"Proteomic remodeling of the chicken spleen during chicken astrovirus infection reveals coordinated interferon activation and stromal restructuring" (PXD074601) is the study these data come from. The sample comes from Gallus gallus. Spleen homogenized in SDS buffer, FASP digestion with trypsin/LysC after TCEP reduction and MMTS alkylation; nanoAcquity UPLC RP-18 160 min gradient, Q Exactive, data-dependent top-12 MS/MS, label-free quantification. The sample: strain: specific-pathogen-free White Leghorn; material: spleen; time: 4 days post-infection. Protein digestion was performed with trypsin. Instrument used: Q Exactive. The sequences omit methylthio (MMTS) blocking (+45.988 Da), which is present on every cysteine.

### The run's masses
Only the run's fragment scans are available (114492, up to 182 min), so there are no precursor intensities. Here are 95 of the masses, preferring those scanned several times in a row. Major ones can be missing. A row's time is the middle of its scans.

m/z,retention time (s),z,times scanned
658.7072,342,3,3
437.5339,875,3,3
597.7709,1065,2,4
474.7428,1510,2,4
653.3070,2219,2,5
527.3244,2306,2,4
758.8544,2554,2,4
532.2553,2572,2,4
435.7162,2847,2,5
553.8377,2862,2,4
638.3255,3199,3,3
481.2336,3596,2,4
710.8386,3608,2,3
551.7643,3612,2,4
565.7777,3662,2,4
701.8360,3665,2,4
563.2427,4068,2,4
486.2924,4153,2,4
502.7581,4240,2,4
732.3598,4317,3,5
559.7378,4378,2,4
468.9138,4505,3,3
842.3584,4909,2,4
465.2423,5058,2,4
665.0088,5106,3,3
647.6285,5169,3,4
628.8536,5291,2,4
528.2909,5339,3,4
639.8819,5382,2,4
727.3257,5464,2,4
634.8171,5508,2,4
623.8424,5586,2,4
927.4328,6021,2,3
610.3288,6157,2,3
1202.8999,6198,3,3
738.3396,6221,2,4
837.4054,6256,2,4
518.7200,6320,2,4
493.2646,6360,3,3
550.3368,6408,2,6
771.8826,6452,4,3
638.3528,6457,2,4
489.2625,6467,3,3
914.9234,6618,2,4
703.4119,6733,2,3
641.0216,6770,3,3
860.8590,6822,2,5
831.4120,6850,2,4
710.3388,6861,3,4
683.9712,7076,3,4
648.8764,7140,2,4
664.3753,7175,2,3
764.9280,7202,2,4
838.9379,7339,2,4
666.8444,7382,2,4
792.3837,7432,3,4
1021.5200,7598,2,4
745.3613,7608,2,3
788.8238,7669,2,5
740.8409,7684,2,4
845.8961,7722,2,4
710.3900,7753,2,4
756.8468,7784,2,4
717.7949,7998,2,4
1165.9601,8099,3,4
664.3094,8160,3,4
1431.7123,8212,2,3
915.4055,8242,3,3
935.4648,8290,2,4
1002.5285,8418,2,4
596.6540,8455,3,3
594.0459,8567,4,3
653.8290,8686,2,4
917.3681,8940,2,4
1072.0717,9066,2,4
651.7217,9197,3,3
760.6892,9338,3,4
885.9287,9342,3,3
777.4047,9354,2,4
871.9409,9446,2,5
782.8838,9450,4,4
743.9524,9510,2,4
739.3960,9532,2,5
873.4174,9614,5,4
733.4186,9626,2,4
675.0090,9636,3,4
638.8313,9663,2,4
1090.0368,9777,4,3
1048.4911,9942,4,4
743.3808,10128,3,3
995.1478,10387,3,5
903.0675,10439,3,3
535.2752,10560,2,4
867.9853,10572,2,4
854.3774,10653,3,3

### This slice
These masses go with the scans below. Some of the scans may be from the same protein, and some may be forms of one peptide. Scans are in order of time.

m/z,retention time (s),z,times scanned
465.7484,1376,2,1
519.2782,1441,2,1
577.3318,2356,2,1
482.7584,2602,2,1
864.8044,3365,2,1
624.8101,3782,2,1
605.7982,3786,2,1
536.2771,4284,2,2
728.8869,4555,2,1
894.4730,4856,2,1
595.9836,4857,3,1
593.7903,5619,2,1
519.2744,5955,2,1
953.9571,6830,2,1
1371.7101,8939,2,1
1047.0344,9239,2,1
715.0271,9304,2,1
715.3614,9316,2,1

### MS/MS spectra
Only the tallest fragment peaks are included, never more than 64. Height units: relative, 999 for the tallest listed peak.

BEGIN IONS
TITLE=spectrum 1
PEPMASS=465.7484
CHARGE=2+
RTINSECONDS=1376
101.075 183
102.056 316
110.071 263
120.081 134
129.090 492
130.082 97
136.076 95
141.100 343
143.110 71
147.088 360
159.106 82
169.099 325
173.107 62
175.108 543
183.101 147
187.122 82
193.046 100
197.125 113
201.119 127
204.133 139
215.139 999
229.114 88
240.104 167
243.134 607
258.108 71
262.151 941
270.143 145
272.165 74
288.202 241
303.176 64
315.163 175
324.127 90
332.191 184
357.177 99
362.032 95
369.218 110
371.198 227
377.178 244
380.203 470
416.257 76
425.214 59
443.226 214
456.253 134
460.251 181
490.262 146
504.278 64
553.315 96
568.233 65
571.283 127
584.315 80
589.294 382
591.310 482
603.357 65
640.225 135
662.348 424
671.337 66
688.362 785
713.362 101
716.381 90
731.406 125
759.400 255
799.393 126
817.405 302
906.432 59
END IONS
Best match: LEVEQQGK [very high, 99%]
Protein: Myosin tail domain-containing protein (A0A8V1APT6)
Assignments: 204.133 y2; 332.191 y3; 460.251 y4; 589.294 y5; 688.362 y6; 817.405 y7; 243.134 b2; 315.163 y3-NH3; 443.226 y4-NH3; 571.283 y5-H2O; 671.337 y6-NH3; 799.393 y7-H2O; 215.139 a2; 357.177 VEQ internal; 102.056 imm(E)

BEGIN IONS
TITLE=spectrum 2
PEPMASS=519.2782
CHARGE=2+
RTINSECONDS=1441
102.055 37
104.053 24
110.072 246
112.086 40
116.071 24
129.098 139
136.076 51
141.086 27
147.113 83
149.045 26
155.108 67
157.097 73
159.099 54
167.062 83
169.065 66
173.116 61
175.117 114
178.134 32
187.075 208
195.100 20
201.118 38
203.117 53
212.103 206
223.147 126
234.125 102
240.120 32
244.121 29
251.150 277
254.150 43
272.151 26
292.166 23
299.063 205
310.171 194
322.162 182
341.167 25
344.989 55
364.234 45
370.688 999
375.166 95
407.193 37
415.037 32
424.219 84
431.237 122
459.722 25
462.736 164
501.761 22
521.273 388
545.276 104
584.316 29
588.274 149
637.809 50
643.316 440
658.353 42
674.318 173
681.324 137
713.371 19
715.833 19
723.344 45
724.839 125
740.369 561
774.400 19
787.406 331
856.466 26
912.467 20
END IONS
Best match: LHLEGQQGR [very high, 99%]
Protein: Myosin tail domain-containing protein (A0A8V1APT6)
Assignments: 175.117 y1; 545.276 y5; 674.318 y6; 787.406 y7; 462.736 y8²⁺; 251.150 b2; 364.234 b3; 102.055 imm(E); 110.072 imm(H); 112.086 imm(R-NH3)

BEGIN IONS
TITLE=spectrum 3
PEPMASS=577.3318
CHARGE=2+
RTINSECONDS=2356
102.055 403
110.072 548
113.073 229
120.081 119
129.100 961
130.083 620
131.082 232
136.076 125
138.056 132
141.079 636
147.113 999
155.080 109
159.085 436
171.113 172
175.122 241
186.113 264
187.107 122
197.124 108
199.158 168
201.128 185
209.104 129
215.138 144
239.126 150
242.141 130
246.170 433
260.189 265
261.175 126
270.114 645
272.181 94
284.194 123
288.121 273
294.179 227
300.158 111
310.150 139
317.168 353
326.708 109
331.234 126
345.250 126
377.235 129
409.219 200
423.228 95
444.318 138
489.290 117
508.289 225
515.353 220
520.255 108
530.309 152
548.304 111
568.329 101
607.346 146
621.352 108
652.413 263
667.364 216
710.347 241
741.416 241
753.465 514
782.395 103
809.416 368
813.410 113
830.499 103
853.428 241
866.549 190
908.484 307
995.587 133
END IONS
Best match: GTEITHAVVVK [very high, 99%]
Protein: Eukaryotic translation initiation factor 3 subunit C N-terminal domain-containing protein (A0A8V0X7S3)
Assignments: 147.113 y1; 345.250 y3; 444.318 y4; 515.353 y5; 652.413 y6; 326.708 y6²⁺; 753.465 y7; 377.235 y7²⁺; 866.549 y8; 995.587 y9; 288.121 b3; 710.347 b7; 809.416 b8; 908.484 b9; 489.290 y9-H2O²⁺; 131.082 a2; 568.329 precursor-H2O²⁺; 310.150 THA internal; 409.219 THAV internal; 102.055 imm(E); 110.072 imm(H)

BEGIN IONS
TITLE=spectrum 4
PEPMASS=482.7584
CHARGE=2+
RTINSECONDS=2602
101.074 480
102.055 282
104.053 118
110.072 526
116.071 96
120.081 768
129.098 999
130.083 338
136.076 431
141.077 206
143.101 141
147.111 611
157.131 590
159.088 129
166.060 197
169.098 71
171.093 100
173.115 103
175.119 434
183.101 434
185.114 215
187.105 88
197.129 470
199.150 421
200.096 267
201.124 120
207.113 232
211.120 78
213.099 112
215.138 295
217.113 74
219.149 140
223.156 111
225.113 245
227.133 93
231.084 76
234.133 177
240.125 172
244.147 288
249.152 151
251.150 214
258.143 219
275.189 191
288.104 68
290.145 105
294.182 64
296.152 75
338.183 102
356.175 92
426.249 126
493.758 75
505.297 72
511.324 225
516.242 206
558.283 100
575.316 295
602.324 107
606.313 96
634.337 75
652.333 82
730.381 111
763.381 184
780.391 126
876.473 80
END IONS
Best match: ALQYDQVK [low, 40%]
Protein: RIMS binding protein 2 (RIMBP2, A0A8V0ZLX7), if the peptide is right
Assignments: 147.111 y1; 652.333 y5; 780.391 y6; 157.131 a2; 136.076 imm(Y)

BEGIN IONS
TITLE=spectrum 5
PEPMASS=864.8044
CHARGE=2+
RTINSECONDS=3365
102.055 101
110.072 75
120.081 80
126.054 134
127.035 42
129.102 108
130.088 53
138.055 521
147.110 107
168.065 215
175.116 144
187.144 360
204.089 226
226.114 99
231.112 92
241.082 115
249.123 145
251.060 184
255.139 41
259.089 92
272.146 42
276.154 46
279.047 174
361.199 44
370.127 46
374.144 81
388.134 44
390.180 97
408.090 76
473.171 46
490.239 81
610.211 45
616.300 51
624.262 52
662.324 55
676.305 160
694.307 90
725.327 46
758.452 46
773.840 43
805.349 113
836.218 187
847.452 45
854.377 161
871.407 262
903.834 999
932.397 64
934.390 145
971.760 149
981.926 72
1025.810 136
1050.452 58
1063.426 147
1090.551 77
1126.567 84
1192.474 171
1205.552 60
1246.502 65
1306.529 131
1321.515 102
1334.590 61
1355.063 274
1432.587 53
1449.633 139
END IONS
Best match: CEEEEEEEGEWER [very high, 99%]
Protein: Eukaryotic translation initiation factor 3 subunit C N-terminal domain-containing protein (A0A8V0X7S3)
Assignments: 175.116 y1; 490.239 y3; 676.305 y5; 805.349 y6; 934.390 y7; 1063.426 y8; 1192.474 y9; 1321.515 y10; 279.047 b2; 408.090 b3; 102.055 imm(E)

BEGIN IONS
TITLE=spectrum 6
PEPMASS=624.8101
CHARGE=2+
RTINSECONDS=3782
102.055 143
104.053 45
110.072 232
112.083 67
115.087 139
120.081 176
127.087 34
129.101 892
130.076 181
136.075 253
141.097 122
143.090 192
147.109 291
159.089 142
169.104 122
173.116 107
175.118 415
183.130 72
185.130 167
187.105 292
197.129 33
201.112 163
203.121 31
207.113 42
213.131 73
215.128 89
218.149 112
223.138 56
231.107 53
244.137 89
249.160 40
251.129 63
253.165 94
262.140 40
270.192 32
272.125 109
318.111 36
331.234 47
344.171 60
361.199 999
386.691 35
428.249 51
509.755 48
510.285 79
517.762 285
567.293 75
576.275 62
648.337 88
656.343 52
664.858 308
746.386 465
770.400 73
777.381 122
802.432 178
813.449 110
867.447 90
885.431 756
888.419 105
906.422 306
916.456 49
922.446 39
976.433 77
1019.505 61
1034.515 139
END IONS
Best match: DVKEEMGELAK [high, 95%]
Protein: Myosin tail domain-containing protein (A0A8V1APT6)
Assignments: 218.149 y2; 331.234 y3; 648.337 y6; 777.381 y7; 906.422 y8; 1034.515 y9; 517.762 y9²⁺; 567.293 y10²⁺; 129.101 y1-H2O; 888.419 y8-H2O; 187.105 a2; 102.055 imm(E); 104.053 imm(M)

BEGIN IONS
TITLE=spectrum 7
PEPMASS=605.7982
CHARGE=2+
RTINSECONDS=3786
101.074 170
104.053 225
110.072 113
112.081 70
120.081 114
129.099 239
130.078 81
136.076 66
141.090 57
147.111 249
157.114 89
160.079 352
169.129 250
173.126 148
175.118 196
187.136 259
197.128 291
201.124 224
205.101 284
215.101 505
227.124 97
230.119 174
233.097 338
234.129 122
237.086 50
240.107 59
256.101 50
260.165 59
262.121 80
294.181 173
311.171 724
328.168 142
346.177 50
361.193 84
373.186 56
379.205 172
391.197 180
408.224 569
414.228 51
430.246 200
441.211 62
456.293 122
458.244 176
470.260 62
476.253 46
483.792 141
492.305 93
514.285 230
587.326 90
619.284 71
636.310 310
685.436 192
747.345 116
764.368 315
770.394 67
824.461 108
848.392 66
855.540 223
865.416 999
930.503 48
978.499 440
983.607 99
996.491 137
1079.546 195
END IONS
Best match: MTITQQEFGR [very high, 99%]
Protein: 26S proteasome non-ATPase regulatory subunit 4 (PSMD4, A0A8V1AF05)
Assignments: 175.118 y1; 379.205 y3; 636.310 y5; 764.368 y6; 865.416 y7; 978.499 y8; 1079.546 y9; 233.097 b2; 346.177 b3; 619.284 y5-NH3; 747.345 y6-NH3; 848.392 y7-NH3; 328.168 b3-H2O; 205.101 a2; 104.053 imm(M); 120.081 imm(F)

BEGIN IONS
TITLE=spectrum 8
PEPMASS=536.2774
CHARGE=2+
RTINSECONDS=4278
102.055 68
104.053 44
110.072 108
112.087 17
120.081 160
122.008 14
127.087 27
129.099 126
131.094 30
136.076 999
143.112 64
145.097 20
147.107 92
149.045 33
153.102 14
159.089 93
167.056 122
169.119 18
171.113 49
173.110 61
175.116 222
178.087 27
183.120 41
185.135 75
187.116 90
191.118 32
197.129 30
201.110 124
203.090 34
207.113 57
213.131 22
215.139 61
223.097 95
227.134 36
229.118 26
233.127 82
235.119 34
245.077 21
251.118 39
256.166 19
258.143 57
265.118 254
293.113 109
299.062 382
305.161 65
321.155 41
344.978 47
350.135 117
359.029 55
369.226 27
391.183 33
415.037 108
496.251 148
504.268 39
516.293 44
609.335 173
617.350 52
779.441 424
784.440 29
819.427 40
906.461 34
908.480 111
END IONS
Best match: YEGLISAYR [very high, 99%]
Protein: Eukaryotic translation initiation factor 3 subunit C N-terminal domain-containing protein (A0A8V0X7S3)
Assignments: 175.116 y1; 496.251 y4; 609.335 y5; 779.441 y7; 908.480 y8; 293.113 b2; 350.135 b3; 321.155 y2-NH3; 265.118 a2; 171.113 GL internal; 102.055 imm(E); 112.087 imm(R-NH3); 136.076 imm(Y)

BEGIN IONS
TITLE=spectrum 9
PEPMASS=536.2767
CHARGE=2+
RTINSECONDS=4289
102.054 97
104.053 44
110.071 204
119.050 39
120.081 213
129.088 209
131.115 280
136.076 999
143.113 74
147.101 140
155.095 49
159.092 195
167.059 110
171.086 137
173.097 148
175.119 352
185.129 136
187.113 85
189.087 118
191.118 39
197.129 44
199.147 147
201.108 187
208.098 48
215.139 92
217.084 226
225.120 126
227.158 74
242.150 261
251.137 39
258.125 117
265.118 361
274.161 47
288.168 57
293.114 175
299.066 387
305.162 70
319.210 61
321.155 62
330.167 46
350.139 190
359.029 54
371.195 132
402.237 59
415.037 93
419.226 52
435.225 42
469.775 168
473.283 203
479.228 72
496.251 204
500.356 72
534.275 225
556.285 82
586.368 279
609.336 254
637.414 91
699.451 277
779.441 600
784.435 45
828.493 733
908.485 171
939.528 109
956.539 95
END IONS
The same precursor as scan 8 and at about the same time. Shared peaks include scan 8's b2, y1, y4, y5, y7 and y8.
Best match: YEGLISAYR [very high, 99%]
Protein: Eukaryotic translation initiation factor 3 subunit C N-terminal domain-containing protein (A0A8V0X7S3)
Assignments: 175.119 y1; 496.251 y4; 609.336 y5; 779.441 y7; 908.485 y8; 293.114 b2; 321.155 y2-NH3; 479.228 y4-NH3; 265.118 a2; 435.225 ISAY internal; 102.054 imm(E); 136.076 imm(Y)

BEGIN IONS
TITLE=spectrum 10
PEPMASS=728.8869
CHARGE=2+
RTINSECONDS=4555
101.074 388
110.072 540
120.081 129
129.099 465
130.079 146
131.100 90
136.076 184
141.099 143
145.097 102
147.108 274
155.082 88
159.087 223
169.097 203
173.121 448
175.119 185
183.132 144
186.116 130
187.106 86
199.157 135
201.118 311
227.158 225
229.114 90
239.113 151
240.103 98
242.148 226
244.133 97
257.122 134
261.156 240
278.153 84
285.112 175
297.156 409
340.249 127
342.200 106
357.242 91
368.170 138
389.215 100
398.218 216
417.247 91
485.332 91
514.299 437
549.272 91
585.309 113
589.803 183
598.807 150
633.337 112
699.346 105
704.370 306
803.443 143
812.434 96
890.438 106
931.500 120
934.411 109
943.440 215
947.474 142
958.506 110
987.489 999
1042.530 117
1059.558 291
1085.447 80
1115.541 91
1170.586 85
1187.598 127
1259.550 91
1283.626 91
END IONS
Best match: IFHTAELMPGVNK [very high, 99%]
Protein: Pseudouridine-5'-phosphatase (PUDP, A0A8V0XCI7)
Assignments: 417.247 y4; 514.299 y5; 958.506 y9; 1059.558 y10; 261.156 b2; 398.218 b3; 699.346 b6; 812.434 b7; 549.272 b10²⁺; 598.807 b11²⁺; 244.133 y2-NH3; 1042.530 y10-NH3; 589.803 b11-H2O²⁺; 110.072 imm(H); 120.081 imm(F)

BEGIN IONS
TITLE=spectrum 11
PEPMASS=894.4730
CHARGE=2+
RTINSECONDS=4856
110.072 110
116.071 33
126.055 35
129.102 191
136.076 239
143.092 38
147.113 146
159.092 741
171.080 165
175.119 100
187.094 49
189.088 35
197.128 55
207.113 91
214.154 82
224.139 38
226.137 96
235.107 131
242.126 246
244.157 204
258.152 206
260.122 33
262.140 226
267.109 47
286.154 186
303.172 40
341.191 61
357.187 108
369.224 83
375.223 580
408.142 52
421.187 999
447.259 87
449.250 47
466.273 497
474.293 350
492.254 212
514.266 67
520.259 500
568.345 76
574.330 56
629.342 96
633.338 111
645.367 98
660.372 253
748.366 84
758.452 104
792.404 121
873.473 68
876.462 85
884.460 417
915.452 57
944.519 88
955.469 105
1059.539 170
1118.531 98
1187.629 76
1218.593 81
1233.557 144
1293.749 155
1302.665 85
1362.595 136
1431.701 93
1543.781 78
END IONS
Best match: QLLEDKDADIAGLTQR at M+2 [very high, 99%]
Protein: Myosin tail domain-containing protein (A0A8V1APT6)
Assignments: 175.119 y1; 303.172 y2; 574.330 y5; 645.367 y6; 758.452 y7; 873.473 y8; 944.519 y9; 1059.539 y10; 1187.629 y11; 1302.665 y12; 1431.701 y13; 286.154 y2-NH3; 224.139 b2-H2O; 466.273 b4-H2O; 214.154 a2; 884.460 precursor-H2O²⁺

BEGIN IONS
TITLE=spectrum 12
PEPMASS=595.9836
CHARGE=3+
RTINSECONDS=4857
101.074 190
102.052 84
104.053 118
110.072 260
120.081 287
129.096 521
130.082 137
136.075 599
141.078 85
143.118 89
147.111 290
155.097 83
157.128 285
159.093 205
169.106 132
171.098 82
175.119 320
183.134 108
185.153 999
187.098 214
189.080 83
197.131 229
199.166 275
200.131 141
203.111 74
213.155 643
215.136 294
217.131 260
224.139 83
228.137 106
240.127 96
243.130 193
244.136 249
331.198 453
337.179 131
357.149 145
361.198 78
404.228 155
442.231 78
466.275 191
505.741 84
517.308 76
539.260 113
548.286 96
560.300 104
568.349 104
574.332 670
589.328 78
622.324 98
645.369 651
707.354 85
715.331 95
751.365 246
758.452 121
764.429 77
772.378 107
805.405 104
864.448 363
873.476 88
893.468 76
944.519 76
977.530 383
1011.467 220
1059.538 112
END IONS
Best match: QLLEDKDADIAGLTQR [very high, 99%]
Protein: Myosin tail domain-containing protein (A0A8V1APT6)
Assignments: 175.119 y1; 404.228 y3; 517.308 y4; 574.332 y5; 645.369 y6; 758.452 y7; 873.476 y8; 944.519 y9; 1059.538 y10; 707.354 y13-H2O²⁺; 224.139 b2-H2O; 1011.467 b9-NH3; 505.741 b9-H2O²⁺; 893.468 precursor²⁺

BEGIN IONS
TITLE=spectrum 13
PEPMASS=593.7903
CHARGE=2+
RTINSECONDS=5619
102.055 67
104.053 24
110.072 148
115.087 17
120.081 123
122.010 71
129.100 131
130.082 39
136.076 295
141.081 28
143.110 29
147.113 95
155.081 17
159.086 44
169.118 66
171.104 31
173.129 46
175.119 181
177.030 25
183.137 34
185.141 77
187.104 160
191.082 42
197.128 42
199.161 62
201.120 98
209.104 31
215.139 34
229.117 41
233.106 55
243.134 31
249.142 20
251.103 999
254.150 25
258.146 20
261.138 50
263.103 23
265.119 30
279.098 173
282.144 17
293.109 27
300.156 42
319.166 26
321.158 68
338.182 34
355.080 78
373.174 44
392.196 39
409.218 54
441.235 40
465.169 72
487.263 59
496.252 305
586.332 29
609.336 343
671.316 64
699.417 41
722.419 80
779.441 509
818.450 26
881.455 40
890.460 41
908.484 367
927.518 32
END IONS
Relative to scan 8, the neutral mass is about 115.03 Da heavier. The peaks in common include that scan's y1, y4, y5, y7 and y8.
Best match: DYEGLISAYR [very high, 99%]
Protein: Eukaryotic translation initiation factor 3 subunit C N-terminal domain-containing protein (A0A8V0X7S3)
Assignments: 175.119 y1; 338.182 y2; 409.218 y3; 496.252 y4; 609.336 y5; 722.419 y6; 779.441 y7; 908.484 y8; 279.098 b2; 321.158 y2-NH3; 392.196 y3-NH3; 251.103 a2; 282.144 EGL-H2O internal; 300.156 EGL internal; 102.055 imm(E); 136.076 imm(Y)

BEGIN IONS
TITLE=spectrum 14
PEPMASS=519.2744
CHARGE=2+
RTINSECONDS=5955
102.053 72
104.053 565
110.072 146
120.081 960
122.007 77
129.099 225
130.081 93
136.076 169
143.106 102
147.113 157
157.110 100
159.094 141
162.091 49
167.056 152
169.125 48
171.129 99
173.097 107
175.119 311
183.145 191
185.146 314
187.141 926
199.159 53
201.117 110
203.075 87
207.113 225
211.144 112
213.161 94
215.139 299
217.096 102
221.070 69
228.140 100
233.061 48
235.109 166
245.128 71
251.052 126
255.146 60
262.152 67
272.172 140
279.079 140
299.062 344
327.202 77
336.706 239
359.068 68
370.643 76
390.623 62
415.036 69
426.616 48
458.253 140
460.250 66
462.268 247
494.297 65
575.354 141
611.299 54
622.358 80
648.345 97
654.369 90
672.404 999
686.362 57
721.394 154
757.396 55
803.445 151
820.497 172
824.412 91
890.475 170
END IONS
Best match: AYVKWENK [very low, 25%]; or FPSYSALPR [very low, 10%]
Different peptides fit this precursor.
Protein: RAS guanyl-releasing protein 1 (RASGRP1, A0A8V0ZL53), if the peptide is right
Assignments under the best match: 147.113 y1; 803.445 y6; 235.109 b2; 462.268 b4; 648.345 b5; 686.362 y5-H2O; 217.096 b2-H2O; 207.113 a2; 136.076 imm(Y); 159.094 imm(W)

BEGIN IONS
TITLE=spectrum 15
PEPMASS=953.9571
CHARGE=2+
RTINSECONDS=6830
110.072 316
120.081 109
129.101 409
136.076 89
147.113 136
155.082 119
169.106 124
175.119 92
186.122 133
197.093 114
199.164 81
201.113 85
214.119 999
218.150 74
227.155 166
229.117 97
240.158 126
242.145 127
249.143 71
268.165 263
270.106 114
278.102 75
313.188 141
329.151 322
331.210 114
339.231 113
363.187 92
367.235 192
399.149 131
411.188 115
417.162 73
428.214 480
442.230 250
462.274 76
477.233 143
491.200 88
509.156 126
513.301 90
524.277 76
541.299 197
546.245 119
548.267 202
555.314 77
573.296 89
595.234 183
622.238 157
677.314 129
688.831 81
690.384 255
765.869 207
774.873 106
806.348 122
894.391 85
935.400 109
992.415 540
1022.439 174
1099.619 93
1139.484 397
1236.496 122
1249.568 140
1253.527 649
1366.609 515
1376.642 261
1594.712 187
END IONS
Best match: VNVDIINFGEEEANTDK [very high, 99%]
Protein: 26S proteasome non-ATPase regulatory subunit 4 (PSMD4, A0A8V1AF05)
Assignments: 147.113 y1; 363.187 y3; 477.233 y4; 548.267 y5; 677.314 y6; 806.348 y7; 935.400 y8; 992.415 y9; 1139.484 y10; 1253.527 y11; 1366.609 y12; 1594.712 y14; 214.119 b2; 313.188 b3; 428.214 b4; 541.299 b5; 129.101 y1-H2O; 1236.496 y11-NH3; 197.093 b2-NH3; 411.188 b4-NH3; 524.277 b5-NH3; 186.122 a2; 513.301 a5; 229.117 DI internal; 442.230 NVDI internal; 120.081 imm(F)

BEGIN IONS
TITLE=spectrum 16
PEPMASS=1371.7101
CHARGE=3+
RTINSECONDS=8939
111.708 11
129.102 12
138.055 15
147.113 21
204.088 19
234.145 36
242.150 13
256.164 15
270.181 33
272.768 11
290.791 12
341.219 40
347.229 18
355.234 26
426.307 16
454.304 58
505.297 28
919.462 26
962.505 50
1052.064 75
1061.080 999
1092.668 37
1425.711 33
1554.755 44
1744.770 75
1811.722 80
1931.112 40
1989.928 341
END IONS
Best match: no confident match

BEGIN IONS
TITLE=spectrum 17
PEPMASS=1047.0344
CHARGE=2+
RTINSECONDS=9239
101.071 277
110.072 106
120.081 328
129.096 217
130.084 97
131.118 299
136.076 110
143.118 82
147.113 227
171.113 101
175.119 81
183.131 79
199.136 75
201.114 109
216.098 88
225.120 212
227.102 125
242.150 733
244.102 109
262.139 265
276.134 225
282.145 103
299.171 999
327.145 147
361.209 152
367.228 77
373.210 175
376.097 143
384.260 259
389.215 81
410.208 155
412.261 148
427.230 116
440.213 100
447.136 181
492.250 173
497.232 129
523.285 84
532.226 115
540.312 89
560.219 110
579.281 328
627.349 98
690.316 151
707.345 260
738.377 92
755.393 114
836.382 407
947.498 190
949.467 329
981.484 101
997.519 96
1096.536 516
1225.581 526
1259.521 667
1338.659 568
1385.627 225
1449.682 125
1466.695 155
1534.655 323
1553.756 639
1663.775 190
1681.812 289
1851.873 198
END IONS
Best match: LQGLQSQLEFLEQSMVDK [very high, 99%]
Protein: Myosin tail domain-containing protein (A0A8V1APT6)
Assignments: 147.113 y1; 262.139 y2; 361.209 y3; 492.250 y4; 579.281 y5; 707.345 y6; 836.382 y7; 949.467 y8; 1096.536 y9; 1225.581 y10; 1338.659 y11; 1553.756 y13; 1681.812 y14; 242.150 b2; 299.171 b3; 412.261 b4; 540.312 b5; 627.349 b6; 755.393 b7; 997.519 b9; 130.084 y1-NH3; 690.316 y6-NH3; 1449.682 y12-NH3; 981.484 y17-H2O²⁺; 225.120 b2-NH3; 282.145 b3-NH3; 523.285 b5-NH3; 738.377 b7-NH3; 384.260 a4; 143.118 GL-CO internal; 171.113 GL internal; 216.098 QS internal; 427.230 QGLQ internal; 101.071 imm(Q); 120.081 imm(F)

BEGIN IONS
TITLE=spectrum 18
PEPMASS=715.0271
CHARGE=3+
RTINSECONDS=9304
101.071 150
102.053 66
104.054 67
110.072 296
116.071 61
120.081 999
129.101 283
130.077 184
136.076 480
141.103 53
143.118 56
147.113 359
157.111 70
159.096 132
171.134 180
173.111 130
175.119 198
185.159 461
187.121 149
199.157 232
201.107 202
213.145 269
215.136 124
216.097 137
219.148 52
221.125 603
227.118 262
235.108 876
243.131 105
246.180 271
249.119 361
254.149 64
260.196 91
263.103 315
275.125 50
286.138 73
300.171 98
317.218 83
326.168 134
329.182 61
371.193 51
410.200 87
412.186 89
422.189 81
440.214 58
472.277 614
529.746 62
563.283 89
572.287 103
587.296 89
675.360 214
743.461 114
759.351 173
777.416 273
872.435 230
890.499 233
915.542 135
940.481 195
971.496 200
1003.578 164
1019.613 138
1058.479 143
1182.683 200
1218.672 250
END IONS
Best match: DFFNLFHHIVLGDDPEVK at M+1 [very high, 99%]
Protein: Pseudouridine-5'-phosphatase (PUDP, A0A8V0XCI7)
Assignments: 147.113 y1; 246.180 y2; 472.277 y4; 587.296 y5; 759.351 y7; 872.435 y8; 971.496 y9; 940.481 y16²⁺; 263.103 b2; 1058.479 b8; 529.746 b8²⁺; 129.101 y1-H2O; 235.108 a2; 286.138 LGD internal; 110.072 imm(H); 120.081 imm(F)

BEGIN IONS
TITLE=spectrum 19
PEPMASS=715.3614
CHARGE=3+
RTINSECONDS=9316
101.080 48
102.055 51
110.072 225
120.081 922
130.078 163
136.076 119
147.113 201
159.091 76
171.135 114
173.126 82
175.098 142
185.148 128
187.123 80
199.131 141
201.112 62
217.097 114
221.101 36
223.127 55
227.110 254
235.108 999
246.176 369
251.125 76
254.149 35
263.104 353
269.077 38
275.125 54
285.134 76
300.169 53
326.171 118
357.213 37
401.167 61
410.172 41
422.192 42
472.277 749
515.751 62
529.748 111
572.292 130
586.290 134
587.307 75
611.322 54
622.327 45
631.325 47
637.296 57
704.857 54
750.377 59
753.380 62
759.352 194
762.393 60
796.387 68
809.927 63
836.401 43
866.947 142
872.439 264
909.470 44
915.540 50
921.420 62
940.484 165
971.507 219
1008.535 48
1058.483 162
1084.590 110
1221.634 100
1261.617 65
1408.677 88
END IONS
Best match: DFFNLFHHIVLGDDPEVK at M+2 [very high, 99%]
Protein: Pseudouridine-5'-phosphatase (PUDP, A0A8V0XCI7)
Assignments: 147.113 y1; 472.277 y4; 587.307 y5; 759.352 y7; 872.439 y8; 971.507 y9; 1084.590 y10; 1221.634 y11; 611.322 y11²⁺; 753.380 y13²⁺; 809.927 y14²⁺; 866.947 y15²⁺; 940.484 y16²⁺; 263.104 b2; 410.172 b3; 637.296 b5; 921.420 b7; 1058.483 b8; 529.748 b8²⁺; 586.290 b9²⁺; 357.213 y3-H2O; 235.108 a2; 275.125 HH internal; 285.134 FH internal; 326.171 PEV internal; 401.167 LGDD internal; 422.192 FHH internal; 102.055 imm(E); 110.072 imm(H); 120.081 imm(F)

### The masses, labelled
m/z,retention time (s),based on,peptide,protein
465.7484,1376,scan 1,LEVEQQGK,Myosin tail domain-containing protein (A0A8V1APT6)
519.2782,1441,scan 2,LHLEGQQGR,Myosin tail domain-containing protein (A0A8V1APT6)
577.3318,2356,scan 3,GTEITHAVVVK,Eukaryotic translation initiation factor 3 subunit C N-terminal domain-containing protein (A0A8V0X7S3)
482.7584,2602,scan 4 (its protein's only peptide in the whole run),ALQYDQVK (only a guess),"RIMBP2, if the peptide is right (rests on one peptide)"
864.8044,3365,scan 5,CEEEEEEEGEWER,Eukaryotic translation initiation factor 3 subunit C N-terminal domain-containing protein (A0A8V0X7S3)
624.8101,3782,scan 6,DVKEEMGELAK,Myosin tail domain-containing protein (A0A8V1APT6)
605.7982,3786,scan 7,MTITQQEFGR,PSMD4
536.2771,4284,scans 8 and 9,YEGLISAYR,Eukaryotic translation initiation factor 3 subunit C N-terminal domain-containing protein (A0A8V0X7S3)
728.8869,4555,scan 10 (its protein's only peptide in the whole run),IFHTAELMPGVNK,PUDP (rests on one peptide)
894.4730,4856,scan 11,QLLEDKDADIAGLTQR at M+2,Myosin tail domain-containing protein (A0A8V1APT6)
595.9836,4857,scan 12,QLLEDKDADIAGLTQR,Myosin tail domain-containing protein (A0A8V1APT6)
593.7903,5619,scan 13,DYEGLISAYR,Eukaryotic translation initiation factor 3 subunit C N-terminal domain-containing protein (A0A8V0X7S3)
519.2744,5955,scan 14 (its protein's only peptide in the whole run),AYVKWENK (only a guess),"RASGRP1, if the peptide is right (rests on one peptide)"
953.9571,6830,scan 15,VNVDIINFGEEEANTDK,PSMD4
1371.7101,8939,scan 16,unknown,-
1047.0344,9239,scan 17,LQGLQSQLEFLEQSMVDK,Myosin tail domain-containing protein (A0A8V1APT6)
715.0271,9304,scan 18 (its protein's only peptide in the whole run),DFFNLFHHIVLGDDPEVK at M+1,PUDP (rests on one peptide)
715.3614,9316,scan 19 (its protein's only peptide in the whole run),DFFNLFHHIVLGDDPEVK at M+2,PUDP (rests on one peptide)

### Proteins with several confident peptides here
- Scans 1, 2, 6, 11, 12 and 17: 5 peptides of Myosin tail domain-containing protein (A0A8V1APT6). These scans cover residues 288-295, 335-343, 391-406, 688-705 and 773-783 of its 1274 residues.
- Scans 3, 5, 8, 9 and 13: 4 peptides of Eukaryotic translation initiation factor 3 subunit C N-terminal domain-containing protein (A0A8V0X7S3). These scans cover residues 40-49, 151-163 and 181-191 of its 681 residues.
- Scans 7 and 15: 2 peptides of 26S proteasome non-ATPase regulatory subunit 4 (PSMD4, A0A8V1AF05). These scans cover residues 111-127 and 238-247 of its 376 residues.
- Scans 10, 18 and 19: 2 peptides of Pseudouridine-5'-phosphatase (PUDP, A0A8V0XCI7). These scans cover residues 97-109 and 141-158 of its 240 residues.